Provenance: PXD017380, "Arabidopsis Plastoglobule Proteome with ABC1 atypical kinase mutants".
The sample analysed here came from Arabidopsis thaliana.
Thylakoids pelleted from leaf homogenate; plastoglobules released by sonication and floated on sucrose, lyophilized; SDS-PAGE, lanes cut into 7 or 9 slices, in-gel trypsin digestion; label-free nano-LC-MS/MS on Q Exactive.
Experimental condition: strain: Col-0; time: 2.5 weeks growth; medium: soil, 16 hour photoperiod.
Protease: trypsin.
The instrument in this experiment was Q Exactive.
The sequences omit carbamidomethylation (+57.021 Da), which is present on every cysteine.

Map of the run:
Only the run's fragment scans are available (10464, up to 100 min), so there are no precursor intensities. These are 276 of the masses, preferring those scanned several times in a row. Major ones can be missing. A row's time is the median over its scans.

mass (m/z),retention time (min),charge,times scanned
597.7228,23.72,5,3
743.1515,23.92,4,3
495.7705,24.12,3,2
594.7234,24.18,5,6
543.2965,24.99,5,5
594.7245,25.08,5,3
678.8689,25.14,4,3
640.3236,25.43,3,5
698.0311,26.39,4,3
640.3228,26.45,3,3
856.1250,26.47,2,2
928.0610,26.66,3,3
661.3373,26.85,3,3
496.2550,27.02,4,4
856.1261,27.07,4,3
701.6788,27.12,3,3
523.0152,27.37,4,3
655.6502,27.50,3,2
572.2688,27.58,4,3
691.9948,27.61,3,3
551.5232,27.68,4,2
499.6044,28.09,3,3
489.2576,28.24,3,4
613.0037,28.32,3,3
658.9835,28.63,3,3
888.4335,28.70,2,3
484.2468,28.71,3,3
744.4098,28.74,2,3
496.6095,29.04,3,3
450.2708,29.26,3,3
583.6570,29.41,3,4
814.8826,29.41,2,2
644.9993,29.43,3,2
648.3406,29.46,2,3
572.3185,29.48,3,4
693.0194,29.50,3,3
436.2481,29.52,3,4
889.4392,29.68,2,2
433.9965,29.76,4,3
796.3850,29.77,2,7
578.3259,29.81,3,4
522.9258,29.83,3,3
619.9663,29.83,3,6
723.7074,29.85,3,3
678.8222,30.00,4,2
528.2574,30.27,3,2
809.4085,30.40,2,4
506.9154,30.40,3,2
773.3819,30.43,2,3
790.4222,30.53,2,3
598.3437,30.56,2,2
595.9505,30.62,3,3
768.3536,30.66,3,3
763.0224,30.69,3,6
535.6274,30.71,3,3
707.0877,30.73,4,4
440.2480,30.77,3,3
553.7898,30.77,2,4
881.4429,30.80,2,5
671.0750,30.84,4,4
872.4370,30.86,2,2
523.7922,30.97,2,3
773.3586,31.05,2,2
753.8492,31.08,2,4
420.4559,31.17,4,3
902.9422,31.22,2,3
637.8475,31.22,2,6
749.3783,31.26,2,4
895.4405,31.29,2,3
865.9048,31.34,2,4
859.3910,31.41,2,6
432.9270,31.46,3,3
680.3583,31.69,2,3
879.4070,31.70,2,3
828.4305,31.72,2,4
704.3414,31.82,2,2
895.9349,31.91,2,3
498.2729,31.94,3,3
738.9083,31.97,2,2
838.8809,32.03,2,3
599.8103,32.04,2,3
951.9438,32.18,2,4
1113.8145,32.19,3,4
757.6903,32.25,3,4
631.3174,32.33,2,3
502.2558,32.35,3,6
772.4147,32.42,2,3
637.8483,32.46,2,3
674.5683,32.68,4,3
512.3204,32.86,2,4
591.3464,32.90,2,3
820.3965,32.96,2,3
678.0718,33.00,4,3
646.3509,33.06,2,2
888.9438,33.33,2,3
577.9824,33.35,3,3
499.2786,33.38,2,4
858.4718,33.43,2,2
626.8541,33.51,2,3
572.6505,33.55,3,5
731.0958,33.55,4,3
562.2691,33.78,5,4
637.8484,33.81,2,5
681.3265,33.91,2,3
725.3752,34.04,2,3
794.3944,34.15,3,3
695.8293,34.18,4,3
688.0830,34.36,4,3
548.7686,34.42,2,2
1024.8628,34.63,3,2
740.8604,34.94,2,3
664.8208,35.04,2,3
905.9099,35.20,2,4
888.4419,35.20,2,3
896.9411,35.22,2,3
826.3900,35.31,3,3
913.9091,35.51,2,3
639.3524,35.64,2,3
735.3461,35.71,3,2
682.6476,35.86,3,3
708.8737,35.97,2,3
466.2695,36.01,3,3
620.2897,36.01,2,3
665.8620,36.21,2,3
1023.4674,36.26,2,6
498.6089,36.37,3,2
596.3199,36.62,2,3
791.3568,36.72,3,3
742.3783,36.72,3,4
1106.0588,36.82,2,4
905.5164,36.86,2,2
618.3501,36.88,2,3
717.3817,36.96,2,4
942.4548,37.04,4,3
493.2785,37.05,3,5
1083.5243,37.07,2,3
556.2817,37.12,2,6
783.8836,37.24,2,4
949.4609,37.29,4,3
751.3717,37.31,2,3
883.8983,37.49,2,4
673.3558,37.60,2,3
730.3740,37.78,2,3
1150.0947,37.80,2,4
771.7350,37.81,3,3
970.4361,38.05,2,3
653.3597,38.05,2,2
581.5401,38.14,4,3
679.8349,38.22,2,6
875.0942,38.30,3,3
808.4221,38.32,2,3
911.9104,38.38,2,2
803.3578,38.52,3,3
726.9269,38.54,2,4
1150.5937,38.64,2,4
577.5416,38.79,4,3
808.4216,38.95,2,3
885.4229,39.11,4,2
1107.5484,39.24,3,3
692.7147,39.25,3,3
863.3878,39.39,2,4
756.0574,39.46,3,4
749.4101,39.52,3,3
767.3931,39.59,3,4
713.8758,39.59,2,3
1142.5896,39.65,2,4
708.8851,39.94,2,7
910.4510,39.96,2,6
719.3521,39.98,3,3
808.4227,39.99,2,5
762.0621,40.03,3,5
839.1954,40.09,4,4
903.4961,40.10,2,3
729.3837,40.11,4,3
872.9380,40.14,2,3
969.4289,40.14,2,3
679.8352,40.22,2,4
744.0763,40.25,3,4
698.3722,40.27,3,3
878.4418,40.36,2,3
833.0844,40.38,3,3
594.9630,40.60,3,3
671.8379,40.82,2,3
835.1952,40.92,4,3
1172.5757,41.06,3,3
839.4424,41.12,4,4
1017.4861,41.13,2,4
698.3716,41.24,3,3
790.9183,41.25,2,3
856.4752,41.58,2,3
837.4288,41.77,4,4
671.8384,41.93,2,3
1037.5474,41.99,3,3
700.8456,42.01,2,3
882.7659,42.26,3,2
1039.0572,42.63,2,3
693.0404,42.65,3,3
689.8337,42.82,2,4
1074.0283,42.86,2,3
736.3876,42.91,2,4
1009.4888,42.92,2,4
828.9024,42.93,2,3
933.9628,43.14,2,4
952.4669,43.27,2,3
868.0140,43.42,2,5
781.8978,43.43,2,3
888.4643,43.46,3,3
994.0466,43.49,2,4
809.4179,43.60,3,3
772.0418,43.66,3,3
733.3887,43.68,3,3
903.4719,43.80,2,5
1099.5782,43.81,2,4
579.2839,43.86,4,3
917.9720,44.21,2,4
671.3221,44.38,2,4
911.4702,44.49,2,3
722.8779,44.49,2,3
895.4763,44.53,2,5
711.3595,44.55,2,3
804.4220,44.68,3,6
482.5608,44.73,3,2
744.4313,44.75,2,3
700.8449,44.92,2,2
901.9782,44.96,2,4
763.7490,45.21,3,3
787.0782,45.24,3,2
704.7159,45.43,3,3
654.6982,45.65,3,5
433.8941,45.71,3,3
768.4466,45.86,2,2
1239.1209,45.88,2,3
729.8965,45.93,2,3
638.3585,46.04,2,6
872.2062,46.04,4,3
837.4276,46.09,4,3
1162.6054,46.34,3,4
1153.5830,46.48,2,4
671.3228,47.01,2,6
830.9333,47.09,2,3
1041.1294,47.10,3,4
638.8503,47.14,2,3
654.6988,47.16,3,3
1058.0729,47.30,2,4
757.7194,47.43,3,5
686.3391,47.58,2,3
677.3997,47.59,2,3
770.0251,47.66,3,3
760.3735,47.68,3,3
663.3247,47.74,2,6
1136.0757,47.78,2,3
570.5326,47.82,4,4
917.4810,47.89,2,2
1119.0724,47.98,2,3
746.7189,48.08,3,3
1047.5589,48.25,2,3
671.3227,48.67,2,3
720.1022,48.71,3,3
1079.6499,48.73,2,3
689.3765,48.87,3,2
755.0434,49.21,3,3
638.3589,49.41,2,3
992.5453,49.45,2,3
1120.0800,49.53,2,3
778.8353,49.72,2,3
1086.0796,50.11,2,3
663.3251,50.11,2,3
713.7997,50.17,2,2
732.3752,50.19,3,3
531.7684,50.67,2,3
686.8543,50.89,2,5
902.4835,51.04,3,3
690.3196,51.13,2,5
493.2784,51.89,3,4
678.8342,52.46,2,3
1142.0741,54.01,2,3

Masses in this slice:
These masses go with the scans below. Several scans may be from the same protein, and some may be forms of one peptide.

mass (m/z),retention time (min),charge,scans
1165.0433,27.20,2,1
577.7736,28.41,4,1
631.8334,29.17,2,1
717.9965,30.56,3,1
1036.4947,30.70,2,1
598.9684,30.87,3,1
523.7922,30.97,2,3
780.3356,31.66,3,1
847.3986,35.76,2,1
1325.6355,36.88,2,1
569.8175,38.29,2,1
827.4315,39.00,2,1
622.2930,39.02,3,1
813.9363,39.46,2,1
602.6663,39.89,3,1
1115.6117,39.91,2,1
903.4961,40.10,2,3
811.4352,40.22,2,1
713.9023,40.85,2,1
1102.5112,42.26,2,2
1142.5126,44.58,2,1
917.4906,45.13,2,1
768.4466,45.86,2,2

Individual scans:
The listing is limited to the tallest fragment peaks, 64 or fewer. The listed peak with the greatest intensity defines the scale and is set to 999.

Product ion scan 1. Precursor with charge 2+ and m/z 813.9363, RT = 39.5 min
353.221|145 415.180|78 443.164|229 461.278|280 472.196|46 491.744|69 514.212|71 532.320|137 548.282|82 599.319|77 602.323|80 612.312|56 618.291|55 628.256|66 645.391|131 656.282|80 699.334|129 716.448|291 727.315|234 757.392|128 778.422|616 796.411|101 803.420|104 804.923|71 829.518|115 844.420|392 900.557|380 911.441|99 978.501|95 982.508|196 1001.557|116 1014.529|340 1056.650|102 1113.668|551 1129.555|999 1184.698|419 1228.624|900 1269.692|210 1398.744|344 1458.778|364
Interpretation: APGGCAGGVAIALASLGGK (99%)
Peak assignments:
* 415.180 = a5
* 443.164 = b5
* 461.278 = y5
* 514.212 = b6
* 628.256 = b8
* 645.391 = y7
* 727.315 = b9
* 778.422 = y18++
* 804.923 = precursor-H2O++
* 829.518 = y9
* 900.557 = y10
* 911.441 = b11
* 1056.650 = y12
* 1113.668 = y13
* 1184.698 = y14
* 1458.778 = y17

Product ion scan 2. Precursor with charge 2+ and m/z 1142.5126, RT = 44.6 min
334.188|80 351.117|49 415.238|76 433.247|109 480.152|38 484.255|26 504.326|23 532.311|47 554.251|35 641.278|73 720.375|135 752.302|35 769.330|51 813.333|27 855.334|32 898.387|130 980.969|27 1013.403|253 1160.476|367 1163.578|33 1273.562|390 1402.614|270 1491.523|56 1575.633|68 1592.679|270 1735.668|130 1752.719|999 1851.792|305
Interpretation: VVSFVCW(+3.99)ELFDEQSDEYK (90%)
Peak assignments:
* 415.238 = b4-H2O
* 433.247 = b4
* 480.152 = internal CW(+3.99)E
* 532.311 = b5
* 554.251 = y4
* 641.278 = y5
* 752.302 = y6-NH3
* 769.330 = y6
* 898.387 = y7
* 1013.403 = y8
* 1160.476 = y9
* 1273.562 = y10
* 1402.614 = y11
* 1575.633 = y12-NH3
* 1592.679 = y12
* 1735.668 = y13-NH3
* 1752.719 = y13
* 1851.792 = y14

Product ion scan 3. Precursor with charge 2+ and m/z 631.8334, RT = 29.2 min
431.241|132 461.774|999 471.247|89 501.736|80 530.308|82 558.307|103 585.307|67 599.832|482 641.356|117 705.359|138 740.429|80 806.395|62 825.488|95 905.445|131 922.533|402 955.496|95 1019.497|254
Interpretation: (-17.03)-QPLHVTM(+15.99)VNPK (99%)
Peak assignments:
* 471.247 = y8++
* 501.736 = b9-NH3++
* 530.308 = a5
* 558.307 = b5
* 599.832 = precursor-CH4SO++
* 705.359 = y6
* 740.429 = y7-CH4SO
* 806.395 = b7
* 905.445 = b8
* 955.496 = b9-CH4SO
* 1019.497 = b9

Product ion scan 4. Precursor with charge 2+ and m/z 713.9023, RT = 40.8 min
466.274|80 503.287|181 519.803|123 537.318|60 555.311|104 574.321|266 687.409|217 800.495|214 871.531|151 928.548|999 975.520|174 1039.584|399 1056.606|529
Interpretation: DAALQGALLAELNK (99%)
Peak assignments:
* 503.287 = y4
* 519.803 = y10-H2O++
* 574.321 = y5
* 687.409 = y6
* 800.495 = y7
* 871.531 = y8
* 928.548 = y9
* 1039.584 = y10-NH3
* 1056.606 = y10

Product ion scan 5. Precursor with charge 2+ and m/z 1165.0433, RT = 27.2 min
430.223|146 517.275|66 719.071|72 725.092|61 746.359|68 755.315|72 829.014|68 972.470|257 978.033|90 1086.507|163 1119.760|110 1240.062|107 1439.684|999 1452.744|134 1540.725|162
Interpretation: STIEETQTPANANPETQSPDAK (90%)
Peak assignments:
* 430.223 = y4
* 746.359 = y7
* 972.470 = y9
* 1086.507 = y10
* 1439.684 = y14
* 1540.725 = y15

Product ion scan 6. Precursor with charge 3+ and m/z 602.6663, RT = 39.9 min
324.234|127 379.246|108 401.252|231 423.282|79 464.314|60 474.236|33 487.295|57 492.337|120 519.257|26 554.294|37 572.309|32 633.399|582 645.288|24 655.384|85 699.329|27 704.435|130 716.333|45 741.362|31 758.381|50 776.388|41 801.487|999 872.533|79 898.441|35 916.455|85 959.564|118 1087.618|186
Interpretation: SIGINSFGASAPAPLLYK (90%)
Peak assignments:
* 401.252 = y7++
* 487.295 = internal PLLY
* 554.294 = b6-H2O
* 572.309 = b6
* 633.399 = y5
* 655.384 = internal PAPLLY
* 704.435 = y6
* 758.381 = b8-H2O
* 776.388 = b8
* 801.487 = y7
* 872.533 = y8
* 916.455 = b10-H2O
* 959.564 = y9
* 1087.618 = y11

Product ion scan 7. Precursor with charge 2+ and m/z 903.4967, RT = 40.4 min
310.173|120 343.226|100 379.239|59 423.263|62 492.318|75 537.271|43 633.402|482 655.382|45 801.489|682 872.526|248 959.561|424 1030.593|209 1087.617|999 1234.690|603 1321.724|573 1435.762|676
Same neutral mass as scan 6, at another charge and at about the same time. The peaks in common include that scan's y5, y7, y8, y9 and y11.
Interpretation: SIGINSFGASAPAPLLYK (99%)
Peak assignments:
* 310.173 = y2
* 423.263 = y3
* 492.318 = internal PAPLL
* 633.402 = y5
* 655.382 = internal PAPLLY
* 801.489 = y7
* 872.526 = y8
* 959.561 = y9
* 1030.593 = y10
* 1087.617 = y11
* 1234.690 = y12
* 1321.724 = y13
* 1435.762 = y14

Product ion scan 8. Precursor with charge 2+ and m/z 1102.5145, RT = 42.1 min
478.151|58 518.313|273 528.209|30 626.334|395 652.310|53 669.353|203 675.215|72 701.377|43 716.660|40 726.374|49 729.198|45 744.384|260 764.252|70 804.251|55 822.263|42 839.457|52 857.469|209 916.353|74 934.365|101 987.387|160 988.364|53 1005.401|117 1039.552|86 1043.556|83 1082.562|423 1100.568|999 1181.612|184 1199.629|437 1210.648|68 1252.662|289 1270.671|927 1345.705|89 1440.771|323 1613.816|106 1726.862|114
Interpretation: DEREAM(+15.99)EAGVGNIAIDGSEPK (55%)
Peak assignments:
* 987.387 = b9-H2O
* 988.364 = b9-NH3
* 1005.401 = b9
* 1043.556 = y10
* 1082.562 = y11-H2O
* 1100.568 = y11
* 1181.612 = y12-H2O
* 1199.629 = y12

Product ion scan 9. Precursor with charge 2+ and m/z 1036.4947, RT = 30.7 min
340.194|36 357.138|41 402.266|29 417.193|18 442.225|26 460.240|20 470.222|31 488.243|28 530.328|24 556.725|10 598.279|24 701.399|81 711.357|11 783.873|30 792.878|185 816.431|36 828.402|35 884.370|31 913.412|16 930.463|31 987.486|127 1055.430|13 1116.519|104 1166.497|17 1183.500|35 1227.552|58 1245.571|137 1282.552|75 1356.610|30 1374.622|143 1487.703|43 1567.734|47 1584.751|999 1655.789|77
Interpretation: LSESAPLEEEGNDGNGAVVGK (99%)
Peak assignments:
* 402.266 = y4
* 417.193 = b4
* 460.240 = a5
* 470.222 = b5-H2O
* 488.243 = b5
* 530.328 = y6
* 701.399 = y8
* 783.873 = y16-H2O++
* 792.878 = y16++
* 816.431 = y9
* 828.402 = y17++
* 930.463 = y10
* 987.486 = y11
* 1116.519 = y12
* 1227.552 = y13-H2O
* 1245.571 = y13
* 1356.610 = y14-H2O
* 1374.622 = y14
* 1487.703 = y15
* 1567.734 = y16-NH3
* 1584.751 = y16
* 1655.789 = y17

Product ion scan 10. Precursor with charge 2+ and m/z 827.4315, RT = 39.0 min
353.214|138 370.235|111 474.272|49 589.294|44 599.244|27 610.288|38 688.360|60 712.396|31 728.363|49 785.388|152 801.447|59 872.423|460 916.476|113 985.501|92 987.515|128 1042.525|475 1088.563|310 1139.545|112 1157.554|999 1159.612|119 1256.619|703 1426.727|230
Interpretation: INGLVDGISGTW(+31.99)YVK (85%)
Peak assignments:
* 610.288 = y4-NH3
* 728.363 = y5
* 785.388 = y6
* 872.423 = y7
* 985.501 = y8
* 1042.525 = y9
* 1139.545 = y10-H2O
* 1157.554 = y10
* 1256.619 = y11
* 1426.727 = y13

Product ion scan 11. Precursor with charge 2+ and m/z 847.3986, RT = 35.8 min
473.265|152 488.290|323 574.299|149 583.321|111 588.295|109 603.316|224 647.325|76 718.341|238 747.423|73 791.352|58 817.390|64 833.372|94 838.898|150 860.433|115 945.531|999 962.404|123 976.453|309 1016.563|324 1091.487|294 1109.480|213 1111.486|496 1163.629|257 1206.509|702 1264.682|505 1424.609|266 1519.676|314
Interpretation: LREWFEDDDALER (99%)
Peak assignments:
* 488.290 = y4
* 603.316 = y5
* 718.341 = y6
* 833.372 = y7
* 838.898 = precursor-NH3++
* 962.404 = y8
* 976.453 = b7
* 1091.487 = b8
* 1109.480 = y9
* 1206.509 = b9
* 1424.609 = y11
* 1519.676 = b12
Further peaks fit a co-eluting peptide: VETGM(+15.99)IKPGM(+15.99)VVTFAPTGLTTEVK [z=3] - y9 945.531, y10 1016.563, y11 1163.629, y12 1264.682

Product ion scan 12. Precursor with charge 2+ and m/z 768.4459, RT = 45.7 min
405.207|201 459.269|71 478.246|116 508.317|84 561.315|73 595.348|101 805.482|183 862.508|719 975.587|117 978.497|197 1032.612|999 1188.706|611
Interpretation: AYLGVGLGPLSFLTK (99%)
Peak assignments:
* 508.317 = y4
* 595.348 = y5
* 805.482 = y7
* 862.508 = y8
* 975.587 = y9
* 1032.612 = y10
* 1188.706 = y12

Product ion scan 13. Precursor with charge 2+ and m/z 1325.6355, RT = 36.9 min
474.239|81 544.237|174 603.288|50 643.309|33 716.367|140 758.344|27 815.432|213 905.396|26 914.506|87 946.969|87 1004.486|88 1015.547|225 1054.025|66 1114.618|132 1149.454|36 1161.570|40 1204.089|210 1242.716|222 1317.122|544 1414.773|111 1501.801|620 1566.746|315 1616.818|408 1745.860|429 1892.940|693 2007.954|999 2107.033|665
Interpretation: NESNVVDFEDSGDKVTVVLENGQR (99%)
Peak assignments:
* 474.239 = y4
* 544.237 = b5
* 603.288 = y5
* 643.309 = b6
* 716.367 = y6
* 758.344 = b7
* 815.432 = y7
* 905.396 = b8
* 914.506 = y8
* 946.969 = y17++
* 1004.486 = y18++
* 1015.547 = y9
* 1054.025 = y19++
* 1114.618 = y10
* 1149.454 = b10
* 1204.089 = y22++
* 1242.716 = y11
* 1317.122 = precursor-NH3++
* 1414.773 = y13
* 1501.801 = y14
* 1616.818 = y15
* 1745.860 = y16
* 1892.940 = y17
* 2007.954 = y18
* 2107.033 = y19

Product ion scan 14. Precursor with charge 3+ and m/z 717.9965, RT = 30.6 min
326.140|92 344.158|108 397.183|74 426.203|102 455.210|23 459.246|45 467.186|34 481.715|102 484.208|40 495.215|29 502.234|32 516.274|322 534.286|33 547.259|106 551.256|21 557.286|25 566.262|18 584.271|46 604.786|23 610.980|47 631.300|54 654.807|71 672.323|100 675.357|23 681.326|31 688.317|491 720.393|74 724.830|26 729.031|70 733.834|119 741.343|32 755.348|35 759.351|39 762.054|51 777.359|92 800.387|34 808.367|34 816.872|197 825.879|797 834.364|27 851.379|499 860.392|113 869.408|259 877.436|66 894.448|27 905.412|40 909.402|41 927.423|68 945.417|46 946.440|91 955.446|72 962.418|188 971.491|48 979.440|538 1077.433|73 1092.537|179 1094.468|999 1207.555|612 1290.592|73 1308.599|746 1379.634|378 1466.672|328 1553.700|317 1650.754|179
Interpretation: NQTASPSSATLDQYGDGHFR (99%)
Peak assignments:
* 326.140 = b3-H2O
* 344.158 = b3
* 397.183 = b4-H2O
* 459.246 = y3
* 481.715 = y8-NH3++
* 484.208 = b5-H2O
* 502.234 = b5
* 516.274 = y4
* 631.300 = y5
* 654.807 = y11++
* 681.326 = y12-H2O++
* 688.317 = y6
* 724.830 = y13-H2O++
* 733.834 = y13++
* 777.359 = y14++
* 816.872 = y15-H2O++
* 825.879 = y15++
* 834.364 = y7-NH3
* 851.379 = y7
* 860.392 = y16-H2O++
* 869.408 = y16++
* 927.423 = b10-H2O
* 945.417 = b10
* 946.440 = y18-H2O++
* 955.446 = y18++
* 962.418 = y8-NH3
* 979.440 = y8
* 1077.433 = y9-NH3
* 1094.468 = y9
* 1207.555 = y10
* 1290.592 = y11-H2O
* 1308.599 = y11
* 1379.634 = y12
* 1466.672 = y13
* 1553.700 = y14
* 1650.754 = y15

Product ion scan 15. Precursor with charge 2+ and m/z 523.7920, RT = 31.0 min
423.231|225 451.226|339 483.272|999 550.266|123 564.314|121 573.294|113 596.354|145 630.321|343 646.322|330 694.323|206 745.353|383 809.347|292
Interpretation: (-17.03)-QRKSLEFR (85%)
Peak assignments:
* 451.226 = y3
* 483.272 = b4
* 564.314 = y4
* 596.354 = b5

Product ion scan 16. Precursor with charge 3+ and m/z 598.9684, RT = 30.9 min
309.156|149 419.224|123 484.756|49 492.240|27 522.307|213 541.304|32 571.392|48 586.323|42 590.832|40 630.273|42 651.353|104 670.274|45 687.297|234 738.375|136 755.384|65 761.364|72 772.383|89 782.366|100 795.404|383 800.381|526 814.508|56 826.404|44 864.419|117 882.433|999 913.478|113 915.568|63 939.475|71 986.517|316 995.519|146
Interpretation: KEENEGLISGSEYIAR (99%)
Peak assignments:
* 492.240 = b9-NH3++
* 522.307 = y4
* 630.273 = b5
* 651.353 = y5
* 670.274 = b6-NH3
* 687.297 = b6
* 738.375 = y6
* 772.383 = a7
* 782.366 = b7-H2O
* 795.404 = y7
* 800.381 = b7
* 864.419 = y8-H2O
* 882.433 = y8
* 913.478 = b8
* 995.519 = y9

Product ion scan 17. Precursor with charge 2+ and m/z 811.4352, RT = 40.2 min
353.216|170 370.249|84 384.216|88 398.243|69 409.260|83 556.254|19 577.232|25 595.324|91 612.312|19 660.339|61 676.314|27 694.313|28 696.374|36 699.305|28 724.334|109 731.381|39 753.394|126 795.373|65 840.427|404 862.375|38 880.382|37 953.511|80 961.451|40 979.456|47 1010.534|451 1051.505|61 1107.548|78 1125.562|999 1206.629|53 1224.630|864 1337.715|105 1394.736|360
Against scan 10, this peptide measures about 31.99 Da lighter. Moved by the same mass: scan 10's y5 to 696.374, y6 to 753.394, y7 to 840.427, y8 to 953.511, y9 to 1010.534.
Interpretation: INGLVDGISGTWYVK (99%)
Peak assignments:
* 398.243 = b4
* 595.324 = y4
* 696.374 = y5
* 753.394 = y6
* 840.427 = y7
* 953.511 = y8
* 1010.534 = y9
* 1107.548 = y10-H2O
* 1125.562 = y10
* 1206.629 = y11-H2O
* 1224.630 = y11
* 1337.715 = y12
* 1394.736 = y13

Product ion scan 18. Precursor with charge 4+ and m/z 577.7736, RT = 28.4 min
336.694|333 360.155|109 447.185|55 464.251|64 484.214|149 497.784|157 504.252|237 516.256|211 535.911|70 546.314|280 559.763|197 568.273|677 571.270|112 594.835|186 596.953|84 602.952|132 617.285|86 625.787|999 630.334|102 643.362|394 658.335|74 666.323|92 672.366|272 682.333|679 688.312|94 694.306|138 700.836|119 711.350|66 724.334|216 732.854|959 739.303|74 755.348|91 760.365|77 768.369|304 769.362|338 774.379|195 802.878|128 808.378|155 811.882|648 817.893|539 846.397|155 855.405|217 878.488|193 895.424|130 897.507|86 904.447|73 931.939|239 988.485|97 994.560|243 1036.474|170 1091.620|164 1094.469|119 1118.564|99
Compared with scan 14, the neutral mass is about 156.10 Da heavier. Shifted by that mass, divided by the ion's charge: that scan's y4 to 672.366 (y5 here), y11++ to 732.854 (y12++ here), y13++ to 811.882 (y14++ here), y14++ to 855.405 (y15++ here).
Interpretation: NQTASPSSATLDQYGDGHFRR (99%)
Peak assignments:
* 336.694 = y5++
* 484.214 = b5-H2O
* 504.252 = y8++
* 559.763 = y9-NH3++
* 568.273 = y9++
* 602.952 = y16+++
* 617.285 = y10-NH3++
* 625.787 = y10++
* 672.366 = y5
* 682.333 = y11++
* 724.334 = y12-NH3++
* 732.854 = y12++
* 768.369 = y13++
* 802.878 = y14-H2O++
* 811.882 = y14++
* 846.397 = y15-H2O++
* 855.405 = y15++
* 895.424 = y16-NH3++

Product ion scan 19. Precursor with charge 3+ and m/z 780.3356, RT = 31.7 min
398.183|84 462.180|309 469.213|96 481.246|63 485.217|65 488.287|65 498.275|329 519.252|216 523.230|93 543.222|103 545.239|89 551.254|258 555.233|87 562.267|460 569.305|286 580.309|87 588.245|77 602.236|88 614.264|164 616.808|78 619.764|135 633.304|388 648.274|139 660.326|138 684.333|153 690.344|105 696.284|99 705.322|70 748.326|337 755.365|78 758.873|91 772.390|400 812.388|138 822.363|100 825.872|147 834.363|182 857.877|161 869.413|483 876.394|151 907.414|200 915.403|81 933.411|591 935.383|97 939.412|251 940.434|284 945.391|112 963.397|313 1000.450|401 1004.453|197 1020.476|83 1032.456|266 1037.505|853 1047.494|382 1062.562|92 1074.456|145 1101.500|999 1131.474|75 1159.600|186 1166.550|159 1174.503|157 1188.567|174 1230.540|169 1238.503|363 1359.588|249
Interpretation: M(+15.99)QWYAFHEEPAGGADAPNGM(+15.99)K (99%)
Peak assignments:
* 398.183 = b3-CH4SO
* 462.180 = b3
* 485.217 = internal AFHE
* 519.252 = y12-CH4SO++
* 543.222 = internal FHEE
* 545.239 = y5-NH3
* 551.254 = y12++
* 555.233 = b8++
* 562.267 = y5
* 569.305 = y6-CH4SO
* 633.304 = y6
* 684.333 = y7-CH4SO
* 696.284 = b5
* 748.326 = y7
* 812.388 = y9-CH4SO
* 822.363 = y16++
* 857.877 = y17++
* 869.413 = y10-CH4SO
* 876.394 = y9
* 907.414 = y18-CH4SO++
* 915.403 = y10-H2O
* 933.411 = y10
* 939.412 = y18++
* 963.397 = b7-NH3
* 1000.450 = y19-CH4SO++
* 1004.453 = y11
* 1032.456 = y19++
* 1037.505 = y12-CH4SO
* 1101.500 = y12
* 1166.550 = y13-CH4SO
* 1174.503 = b9-CH4SO
* 1230.540 = y13
* 1238.503 = b9
* 1359.588 = y14

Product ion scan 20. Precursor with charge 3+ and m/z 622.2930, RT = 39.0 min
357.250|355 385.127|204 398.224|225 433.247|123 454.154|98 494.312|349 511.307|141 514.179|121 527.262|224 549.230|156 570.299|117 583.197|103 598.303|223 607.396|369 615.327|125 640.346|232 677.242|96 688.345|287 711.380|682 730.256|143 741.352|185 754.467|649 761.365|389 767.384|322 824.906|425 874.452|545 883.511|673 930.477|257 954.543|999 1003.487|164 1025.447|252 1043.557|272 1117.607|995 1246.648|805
Interpretation: TDDGTEEYAEFLHLPK (99%)
Peak assignments:
* 357.250 = y3
* 433.247 = y7-H2O++
* 494.312 = y4
* 511.307 = internal FLHL
* 527.262 = internal EFLH
* 607.396 = y5
* 688.345 = y11++
* 730.256 = b7-H2O
* 754.467 = y6
* 767.384 = y13++
* 824.906 = y14++
* 883.511 = y7
* 954.543 = y8
* 1117.607 = y9
* 1246.648 = y10

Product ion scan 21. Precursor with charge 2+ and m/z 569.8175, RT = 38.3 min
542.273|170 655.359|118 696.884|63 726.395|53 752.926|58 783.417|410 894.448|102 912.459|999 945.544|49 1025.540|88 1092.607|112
Interpretation: LIEGALGYFR (99%)
Peak assignments:
* 542.273 = y4
* 655.359 = y5
* 726.395 = y6
* 783.417 = y7
* 894.448 = y8-H2O
* 912.459 = y8
* 1025.540 = y9

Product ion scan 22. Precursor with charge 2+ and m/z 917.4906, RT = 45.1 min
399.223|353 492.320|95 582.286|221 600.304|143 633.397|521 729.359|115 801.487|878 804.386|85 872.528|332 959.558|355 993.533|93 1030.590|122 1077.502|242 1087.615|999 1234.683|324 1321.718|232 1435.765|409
Relative to scan 7, this peptide measures about 27.99 Da heavier. Shared peaks include scan 7's y7, y8, y9, y10, y11, y12, y13 and y14.
Interpretation: (+27.99)-SIGINSFGASAPAPLLYK (80%); else S(+27.99)IGINSFGASAPAPLLYK (10%)
The peaks do not settle the modification site.
Peak assignments (top candidate):
* 399.223 = b4
* 492.320 = internal PAPLL
* 582.286 = b6-H2O
* 600.304 = b6
* 633.397 = y5
* 729.359 = b7-H2O
* 801.487 = y7
* 804.386 = b8
* 872.528 = y8
* 959.558 = y9
* 1030.590 = y10
* 1087.615 = y11
* 1234.683 = y12
* 1321.718 = y13
* 1435.765 = y14

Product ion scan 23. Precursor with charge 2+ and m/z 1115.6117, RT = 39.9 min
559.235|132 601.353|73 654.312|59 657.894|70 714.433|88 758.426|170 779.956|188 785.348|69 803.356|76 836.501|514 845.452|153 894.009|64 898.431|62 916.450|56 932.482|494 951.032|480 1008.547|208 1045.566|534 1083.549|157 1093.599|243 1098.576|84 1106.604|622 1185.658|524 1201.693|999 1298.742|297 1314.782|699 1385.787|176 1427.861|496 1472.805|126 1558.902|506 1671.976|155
Interpretation: unknown

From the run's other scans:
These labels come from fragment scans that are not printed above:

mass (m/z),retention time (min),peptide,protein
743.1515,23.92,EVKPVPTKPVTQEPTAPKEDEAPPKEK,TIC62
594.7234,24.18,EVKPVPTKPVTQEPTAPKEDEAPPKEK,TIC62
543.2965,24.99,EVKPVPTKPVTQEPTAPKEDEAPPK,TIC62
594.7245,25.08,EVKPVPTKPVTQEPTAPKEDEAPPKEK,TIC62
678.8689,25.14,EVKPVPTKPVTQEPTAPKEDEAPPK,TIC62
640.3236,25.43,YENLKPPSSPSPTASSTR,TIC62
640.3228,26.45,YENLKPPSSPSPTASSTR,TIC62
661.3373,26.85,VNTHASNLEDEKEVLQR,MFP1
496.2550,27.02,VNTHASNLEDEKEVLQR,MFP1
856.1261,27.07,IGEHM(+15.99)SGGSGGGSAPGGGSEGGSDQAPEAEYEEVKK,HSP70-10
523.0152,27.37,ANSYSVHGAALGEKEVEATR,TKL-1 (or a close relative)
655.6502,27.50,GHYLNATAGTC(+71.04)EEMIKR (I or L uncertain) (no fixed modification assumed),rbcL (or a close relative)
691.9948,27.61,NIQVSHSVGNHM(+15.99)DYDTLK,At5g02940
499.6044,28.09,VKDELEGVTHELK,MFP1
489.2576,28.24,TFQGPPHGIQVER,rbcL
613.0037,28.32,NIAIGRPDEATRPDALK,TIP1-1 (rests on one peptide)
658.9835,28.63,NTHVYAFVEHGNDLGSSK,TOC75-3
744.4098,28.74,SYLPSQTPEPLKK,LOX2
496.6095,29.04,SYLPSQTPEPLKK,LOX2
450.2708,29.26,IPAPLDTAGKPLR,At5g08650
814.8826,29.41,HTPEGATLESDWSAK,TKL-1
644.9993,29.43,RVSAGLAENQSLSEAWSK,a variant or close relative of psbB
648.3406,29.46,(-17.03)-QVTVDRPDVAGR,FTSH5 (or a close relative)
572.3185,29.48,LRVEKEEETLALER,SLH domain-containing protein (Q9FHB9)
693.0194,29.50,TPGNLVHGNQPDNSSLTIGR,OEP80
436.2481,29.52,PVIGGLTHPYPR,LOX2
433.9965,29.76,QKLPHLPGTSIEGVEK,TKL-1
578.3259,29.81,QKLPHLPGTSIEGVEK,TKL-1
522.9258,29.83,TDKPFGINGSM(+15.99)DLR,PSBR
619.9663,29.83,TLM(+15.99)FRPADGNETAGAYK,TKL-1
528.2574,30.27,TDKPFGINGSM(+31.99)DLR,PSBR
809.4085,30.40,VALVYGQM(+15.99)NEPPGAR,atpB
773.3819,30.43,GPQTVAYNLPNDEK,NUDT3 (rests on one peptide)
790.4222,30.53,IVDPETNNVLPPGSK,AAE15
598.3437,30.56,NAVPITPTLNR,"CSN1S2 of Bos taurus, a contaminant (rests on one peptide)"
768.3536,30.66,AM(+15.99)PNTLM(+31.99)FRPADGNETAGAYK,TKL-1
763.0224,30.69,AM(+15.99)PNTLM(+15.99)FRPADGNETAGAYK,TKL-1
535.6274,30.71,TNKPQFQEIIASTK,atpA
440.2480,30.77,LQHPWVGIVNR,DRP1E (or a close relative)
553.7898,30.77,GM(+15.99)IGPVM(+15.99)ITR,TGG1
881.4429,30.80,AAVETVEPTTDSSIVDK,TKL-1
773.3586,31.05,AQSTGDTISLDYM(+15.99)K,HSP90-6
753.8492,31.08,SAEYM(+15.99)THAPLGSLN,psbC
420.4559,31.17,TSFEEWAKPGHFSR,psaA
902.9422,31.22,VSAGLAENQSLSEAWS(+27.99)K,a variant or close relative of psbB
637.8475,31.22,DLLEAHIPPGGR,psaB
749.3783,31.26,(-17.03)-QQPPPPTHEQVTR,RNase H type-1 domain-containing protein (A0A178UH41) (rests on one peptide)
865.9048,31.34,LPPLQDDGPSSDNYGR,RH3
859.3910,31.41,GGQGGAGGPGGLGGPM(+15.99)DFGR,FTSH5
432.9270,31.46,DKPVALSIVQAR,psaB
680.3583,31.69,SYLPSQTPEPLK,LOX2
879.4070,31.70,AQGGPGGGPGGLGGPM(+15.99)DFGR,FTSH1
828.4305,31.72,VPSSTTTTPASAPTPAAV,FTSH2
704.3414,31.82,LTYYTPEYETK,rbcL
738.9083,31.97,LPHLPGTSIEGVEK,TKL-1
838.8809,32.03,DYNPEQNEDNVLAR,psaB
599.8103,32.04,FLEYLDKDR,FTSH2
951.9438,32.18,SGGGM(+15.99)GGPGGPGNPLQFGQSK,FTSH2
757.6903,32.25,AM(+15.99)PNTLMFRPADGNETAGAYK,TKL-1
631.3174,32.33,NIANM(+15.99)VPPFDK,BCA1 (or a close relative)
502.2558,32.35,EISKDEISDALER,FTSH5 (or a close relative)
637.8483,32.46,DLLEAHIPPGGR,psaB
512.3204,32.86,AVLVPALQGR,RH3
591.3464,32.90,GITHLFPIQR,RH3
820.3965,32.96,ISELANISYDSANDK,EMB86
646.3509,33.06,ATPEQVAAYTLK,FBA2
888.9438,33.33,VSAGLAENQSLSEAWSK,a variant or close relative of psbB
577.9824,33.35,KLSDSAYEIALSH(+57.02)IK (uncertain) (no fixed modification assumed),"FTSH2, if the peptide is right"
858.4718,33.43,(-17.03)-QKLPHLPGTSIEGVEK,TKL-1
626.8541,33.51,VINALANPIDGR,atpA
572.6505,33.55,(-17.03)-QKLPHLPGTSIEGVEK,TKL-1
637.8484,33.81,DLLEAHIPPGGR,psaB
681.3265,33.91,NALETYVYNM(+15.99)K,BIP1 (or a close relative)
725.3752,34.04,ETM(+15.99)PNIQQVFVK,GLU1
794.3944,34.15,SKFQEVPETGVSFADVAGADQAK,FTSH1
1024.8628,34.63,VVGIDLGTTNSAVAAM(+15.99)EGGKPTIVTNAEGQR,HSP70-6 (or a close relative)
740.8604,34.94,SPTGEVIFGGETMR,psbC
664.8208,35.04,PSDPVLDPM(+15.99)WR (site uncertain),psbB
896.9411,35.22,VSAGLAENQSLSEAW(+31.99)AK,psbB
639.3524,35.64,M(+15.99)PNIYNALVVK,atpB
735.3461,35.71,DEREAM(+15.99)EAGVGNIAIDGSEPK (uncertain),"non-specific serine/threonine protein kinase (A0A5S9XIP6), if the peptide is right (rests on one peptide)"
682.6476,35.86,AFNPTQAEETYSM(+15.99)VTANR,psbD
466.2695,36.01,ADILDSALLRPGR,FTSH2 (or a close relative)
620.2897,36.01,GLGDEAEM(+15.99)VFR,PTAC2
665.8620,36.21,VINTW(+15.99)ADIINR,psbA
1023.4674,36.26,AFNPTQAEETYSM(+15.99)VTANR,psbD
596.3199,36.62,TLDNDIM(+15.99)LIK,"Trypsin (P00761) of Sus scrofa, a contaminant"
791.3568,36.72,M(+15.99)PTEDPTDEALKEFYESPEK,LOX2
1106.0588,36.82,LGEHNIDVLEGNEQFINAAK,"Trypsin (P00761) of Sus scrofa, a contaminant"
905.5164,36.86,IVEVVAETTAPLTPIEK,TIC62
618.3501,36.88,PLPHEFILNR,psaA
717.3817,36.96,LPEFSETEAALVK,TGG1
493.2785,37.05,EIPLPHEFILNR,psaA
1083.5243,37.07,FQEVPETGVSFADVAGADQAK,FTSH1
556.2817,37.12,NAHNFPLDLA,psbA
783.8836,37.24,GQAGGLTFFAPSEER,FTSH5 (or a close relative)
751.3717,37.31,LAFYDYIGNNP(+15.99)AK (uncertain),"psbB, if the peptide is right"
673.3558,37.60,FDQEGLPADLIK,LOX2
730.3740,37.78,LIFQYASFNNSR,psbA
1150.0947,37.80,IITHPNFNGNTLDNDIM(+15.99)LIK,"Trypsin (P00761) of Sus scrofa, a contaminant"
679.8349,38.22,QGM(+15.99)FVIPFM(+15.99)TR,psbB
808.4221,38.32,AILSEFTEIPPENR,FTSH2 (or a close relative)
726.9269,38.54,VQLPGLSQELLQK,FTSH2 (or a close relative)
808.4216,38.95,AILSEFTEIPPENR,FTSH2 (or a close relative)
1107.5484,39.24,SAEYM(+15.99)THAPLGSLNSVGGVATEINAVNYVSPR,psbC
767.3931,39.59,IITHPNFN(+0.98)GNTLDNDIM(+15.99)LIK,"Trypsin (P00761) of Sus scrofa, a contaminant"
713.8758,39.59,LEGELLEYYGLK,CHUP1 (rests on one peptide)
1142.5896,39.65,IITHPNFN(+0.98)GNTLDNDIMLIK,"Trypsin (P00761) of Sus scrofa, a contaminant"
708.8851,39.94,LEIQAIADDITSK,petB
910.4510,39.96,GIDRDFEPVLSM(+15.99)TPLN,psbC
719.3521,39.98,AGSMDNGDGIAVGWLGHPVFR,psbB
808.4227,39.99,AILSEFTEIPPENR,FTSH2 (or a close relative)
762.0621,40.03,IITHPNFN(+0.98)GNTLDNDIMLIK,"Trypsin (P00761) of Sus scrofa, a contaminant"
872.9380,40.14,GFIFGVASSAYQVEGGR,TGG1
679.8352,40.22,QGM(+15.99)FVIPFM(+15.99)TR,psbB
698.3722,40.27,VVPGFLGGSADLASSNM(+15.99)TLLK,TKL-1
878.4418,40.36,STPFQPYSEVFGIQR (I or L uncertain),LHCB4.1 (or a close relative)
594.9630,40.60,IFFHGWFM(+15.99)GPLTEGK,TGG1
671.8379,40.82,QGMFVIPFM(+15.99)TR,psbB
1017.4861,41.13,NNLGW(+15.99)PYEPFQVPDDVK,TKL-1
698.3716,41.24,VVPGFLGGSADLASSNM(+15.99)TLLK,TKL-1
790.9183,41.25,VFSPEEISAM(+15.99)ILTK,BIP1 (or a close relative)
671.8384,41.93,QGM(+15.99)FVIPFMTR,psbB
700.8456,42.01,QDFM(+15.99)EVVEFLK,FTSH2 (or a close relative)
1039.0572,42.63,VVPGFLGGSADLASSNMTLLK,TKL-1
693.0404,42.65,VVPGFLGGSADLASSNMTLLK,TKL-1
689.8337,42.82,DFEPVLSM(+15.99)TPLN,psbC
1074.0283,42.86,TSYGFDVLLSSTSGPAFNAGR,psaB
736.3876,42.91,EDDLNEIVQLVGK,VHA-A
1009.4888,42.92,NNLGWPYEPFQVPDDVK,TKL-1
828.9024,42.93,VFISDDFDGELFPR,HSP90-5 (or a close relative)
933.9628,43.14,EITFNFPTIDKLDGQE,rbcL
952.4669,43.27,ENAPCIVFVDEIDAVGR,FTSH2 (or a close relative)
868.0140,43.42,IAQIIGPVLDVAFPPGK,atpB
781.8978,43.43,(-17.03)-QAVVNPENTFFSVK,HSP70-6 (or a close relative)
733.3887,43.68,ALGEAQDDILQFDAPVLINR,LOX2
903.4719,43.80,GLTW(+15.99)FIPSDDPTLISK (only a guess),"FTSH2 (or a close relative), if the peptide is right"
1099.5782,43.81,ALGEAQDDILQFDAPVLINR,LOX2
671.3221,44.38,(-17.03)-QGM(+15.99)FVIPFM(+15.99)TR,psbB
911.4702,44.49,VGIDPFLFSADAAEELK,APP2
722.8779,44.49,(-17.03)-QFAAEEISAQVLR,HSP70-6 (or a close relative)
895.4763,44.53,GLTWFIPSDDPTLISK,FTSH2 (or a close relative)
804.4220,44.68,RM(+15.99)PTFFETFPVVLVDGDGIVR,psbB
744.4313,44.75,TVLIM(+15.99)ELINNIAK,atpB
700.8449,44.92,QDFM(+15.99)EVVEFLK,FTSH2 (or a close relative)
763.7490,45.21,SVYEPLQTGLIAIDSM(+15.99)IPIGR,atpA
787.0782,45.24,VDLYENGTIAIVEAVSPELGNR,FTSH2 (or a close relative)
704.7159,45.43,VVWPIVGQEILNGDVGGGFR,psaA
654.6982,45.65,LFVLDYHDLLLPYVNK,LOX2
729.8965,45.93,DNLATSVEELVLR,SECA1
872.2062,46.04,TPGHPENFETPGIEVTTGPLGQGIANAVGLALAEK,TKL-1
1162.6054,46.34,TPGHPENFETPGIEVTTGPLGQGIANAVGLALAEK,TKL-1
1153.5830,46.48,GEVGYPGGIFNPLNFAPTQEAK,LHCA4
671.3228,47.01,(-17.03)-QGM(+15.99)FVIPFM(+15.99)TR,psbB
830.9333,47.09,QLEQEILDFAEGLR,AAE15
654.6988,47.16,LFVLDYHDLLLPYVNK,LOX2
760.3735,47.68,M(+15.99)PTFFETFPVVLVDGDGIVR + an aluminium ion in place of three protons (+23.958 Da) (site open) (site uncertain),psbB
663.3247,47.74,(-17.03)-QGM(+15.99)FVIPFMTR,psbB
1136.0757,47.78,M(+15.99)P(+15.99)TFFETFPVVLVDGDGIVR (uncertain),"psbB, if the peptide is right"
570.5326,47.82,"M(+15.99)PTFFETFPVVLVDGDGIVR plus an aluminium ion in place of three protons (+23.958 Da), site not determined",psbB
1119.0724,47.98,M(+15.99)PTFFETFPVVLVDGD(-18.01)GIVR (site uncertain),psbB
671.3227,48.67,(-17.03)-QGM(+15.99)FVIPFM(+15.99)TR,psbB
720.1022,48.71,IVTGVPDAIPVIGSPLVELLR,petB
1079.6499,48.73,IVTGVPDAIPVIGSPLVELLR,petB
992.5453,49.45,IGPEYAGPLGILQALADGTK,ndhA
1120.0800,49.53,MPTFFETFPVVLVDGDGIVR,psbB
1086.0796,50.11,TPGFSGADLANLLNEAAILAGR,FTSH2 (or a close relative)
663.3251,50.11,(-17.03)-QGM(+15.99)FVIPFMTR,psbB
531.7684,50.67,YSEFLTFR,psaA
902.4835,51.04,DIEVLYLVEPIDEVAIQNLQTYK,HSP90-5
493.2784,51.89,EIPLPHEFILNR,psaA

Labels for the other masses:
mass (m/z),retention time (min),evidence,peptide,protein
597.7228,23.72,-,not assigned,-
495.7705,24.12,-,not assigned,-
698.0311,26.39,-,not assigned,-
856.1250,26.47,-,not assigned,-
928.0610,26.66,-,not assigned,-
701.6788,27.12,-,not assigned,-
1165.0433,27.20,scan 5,STIEETQTPANANPETQSPDAK,At2g37230
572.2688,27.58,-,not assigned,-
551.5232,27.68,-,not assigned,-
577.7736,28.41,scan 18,NQTASPSSATLDQYGDGHFRR,DRP1E
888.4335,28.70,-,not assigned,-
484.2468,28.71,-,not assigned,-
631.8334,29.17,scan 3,(-17.03)-QPLHVTM(+15.99)VNPK,FTSH11
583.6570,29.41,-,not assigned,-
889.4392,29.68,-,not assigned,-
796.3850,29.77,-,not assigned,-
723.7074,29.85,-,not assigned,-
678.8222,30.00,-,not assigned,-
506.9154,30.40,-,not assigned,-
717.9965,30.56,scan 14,NQTASPSSATLDQYGDGHFR,DRP1E
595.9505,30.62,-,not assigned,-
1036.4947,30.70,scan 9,LSESAPLEEEGNDGNGAVVGK,FLN2
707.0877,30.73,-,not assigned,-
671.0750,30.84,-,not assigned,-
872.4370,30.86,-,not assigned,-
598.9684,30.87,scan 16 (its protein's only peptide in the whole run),KEENEGLISGSEYIAR,At5g14050 (rests on one peptide)
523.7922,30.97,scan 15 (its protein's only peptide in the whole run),(-17.03)-QRKSLEFR,hypothetical protein (A0A7G2F8E6) (rests on one peptide)
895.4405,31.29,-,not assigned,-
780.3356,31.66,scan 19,M(+15.99)QWYAFHEEPAGGADAPNGM(+15.99)K,ZEP
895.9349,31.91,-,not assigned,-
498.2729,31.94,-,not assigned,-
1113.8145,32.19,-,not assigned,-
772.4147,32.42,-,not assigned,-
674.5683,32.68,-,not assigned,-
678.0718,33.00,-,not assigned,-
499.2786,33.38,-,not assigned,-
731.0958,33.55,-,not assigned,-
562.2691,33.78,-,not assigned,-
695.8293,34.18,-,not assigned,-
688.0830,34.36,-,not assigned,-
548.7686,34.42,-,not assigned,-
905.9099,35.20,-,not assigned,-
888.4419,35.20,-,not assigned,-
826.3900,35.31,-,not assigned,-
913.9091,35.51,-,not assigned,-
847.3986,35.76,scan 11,LREWFEDDDALER,ZEP
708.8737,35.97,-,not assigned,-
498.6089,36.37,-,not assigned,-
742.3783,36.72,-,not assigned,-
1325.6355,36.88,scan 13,NESNVVDFEDSGDKVTVVLENGQR,ZEP
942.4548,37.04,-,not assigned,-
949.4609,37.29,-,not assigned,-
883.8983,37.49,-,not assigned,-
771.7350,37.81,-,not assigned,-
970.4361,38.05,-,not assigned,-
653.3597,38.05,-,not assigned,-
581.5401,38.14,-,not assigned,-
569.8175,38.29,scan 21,LIEGALGYFR,DRP1E
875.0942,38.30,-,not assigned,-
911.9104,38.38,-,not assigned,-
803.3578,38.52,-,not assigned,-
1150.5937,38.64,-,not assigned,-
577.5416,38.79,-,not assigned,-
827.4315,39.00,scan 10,INGLVDGISGTW(+31.99)YVK,ZEP
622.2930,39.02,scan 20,TDDGTEEYAEFLHLPK,DRP1E
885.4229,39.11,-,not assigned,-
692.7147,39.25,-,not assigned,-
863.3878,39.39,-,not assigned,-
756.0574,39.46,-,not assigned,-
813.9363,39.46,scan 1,APGGCAGGVAIALASLGGK,FLN2
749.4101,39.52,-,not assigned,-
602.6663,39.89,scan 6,SIGINSFGASAPAPLLYK,TKL-1
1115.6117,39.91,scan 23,not assigned,-
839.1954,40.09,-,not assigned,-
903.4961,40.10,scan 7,SIGINSFGASAPAPLLYK,TKL-1
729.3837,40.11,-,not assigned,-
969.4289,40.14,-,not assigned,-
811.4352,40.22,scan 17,INGLVDGISGTWYVK,ZEP
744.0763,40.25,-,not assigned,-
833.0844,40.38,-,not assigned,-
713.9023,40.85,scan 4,DAALQGALLAELNK,FTSH11
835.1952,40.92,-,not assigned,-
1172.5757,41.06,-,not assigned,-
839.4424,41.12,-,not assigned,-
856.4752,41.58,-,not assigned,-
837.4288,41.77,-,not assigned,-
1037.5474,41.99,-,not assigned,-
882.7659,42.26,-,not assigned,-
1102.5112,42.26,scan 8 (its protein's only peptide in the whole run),DEREAM(+15.99)EAGVGNIAIDGSEPK (uncertain),"non-specific serine/threonine protein kinase (A0A5S9XIP6), if the peptide is right (rests on one peptide)"
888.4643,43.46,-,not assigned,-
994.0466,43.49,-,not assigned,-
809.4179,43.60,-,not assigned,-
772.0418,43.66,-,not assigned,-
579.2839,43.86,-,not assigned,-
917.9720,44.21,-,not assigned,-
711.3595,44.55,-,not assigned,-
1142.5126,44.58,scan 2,VVSFVCW(+3.99)ELFDEQSDEYK,TKL-1
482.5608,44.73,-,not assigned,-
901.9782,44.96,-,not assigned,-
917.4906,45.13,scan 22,(+27.99)-SIGINSFGASAPAPLLYK (site uncertain),TKL-1
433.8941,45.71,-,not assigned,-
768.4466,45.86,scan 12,AYLGVGLGPLSFLTK,ZEP
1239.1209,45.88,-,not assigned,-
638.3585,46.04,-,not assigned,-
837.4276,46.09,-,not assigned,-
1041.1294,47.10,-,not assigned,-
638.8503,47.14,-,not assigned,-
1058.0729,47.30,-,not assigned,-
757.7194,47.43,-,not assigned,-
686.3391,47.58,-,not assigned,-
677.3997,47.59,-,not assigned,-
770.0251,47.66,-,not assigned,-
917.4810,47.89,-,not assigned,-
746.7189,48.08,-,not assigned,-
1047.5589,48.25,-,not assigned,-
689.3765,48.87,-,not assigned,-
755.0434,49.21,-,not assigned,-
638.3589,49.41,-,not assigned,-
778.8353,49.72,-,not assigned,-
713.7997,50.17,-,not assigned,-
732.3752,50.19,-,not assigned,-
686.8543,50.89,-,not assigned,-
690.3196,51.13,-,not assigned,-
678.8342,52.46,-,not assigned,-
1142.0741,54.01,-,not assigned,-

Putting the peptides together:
- Scans 1 and 9: 2 peptides of Fructokinase-like 2, chloroplastic (FLN2, F4I0K2). These scans cover residues 51-71 and 249-267 of its 614 residues.
- Scans 2, 6, 7 and 22: 2 peptides of Transketolase-1, chloroplastic (TKL-1, Q8RWV0). These scans cover residues 658-675 and 707-724 of its 741 residues.
- Scans 3 and 4: 2 peptides of ATP-dependent zinc metalloprotease FTSH 11, chloroplastic/mitochondrial (FTSH11, Q9FGM0). These scans cover residues 189-202 and 280-290 of its 806 residues.
- Scans 10, 11, 12, 13, 17 and 19: 5 peptides of Zeaxanthin epoxidase, chloroplastic (ZEP, Q9FGC7). These scans cover residues 158-172, 210-233, 303-323, 450-464 and 515-527 of its 667 residues.
- Scans 14, 18, 20 and 21: 4 peptides of Phragmoplastin DRP1E (DRP1E, Q9FNX5). These scans cover residues 85-100, 416-425 and 514-534 of its 624 residues.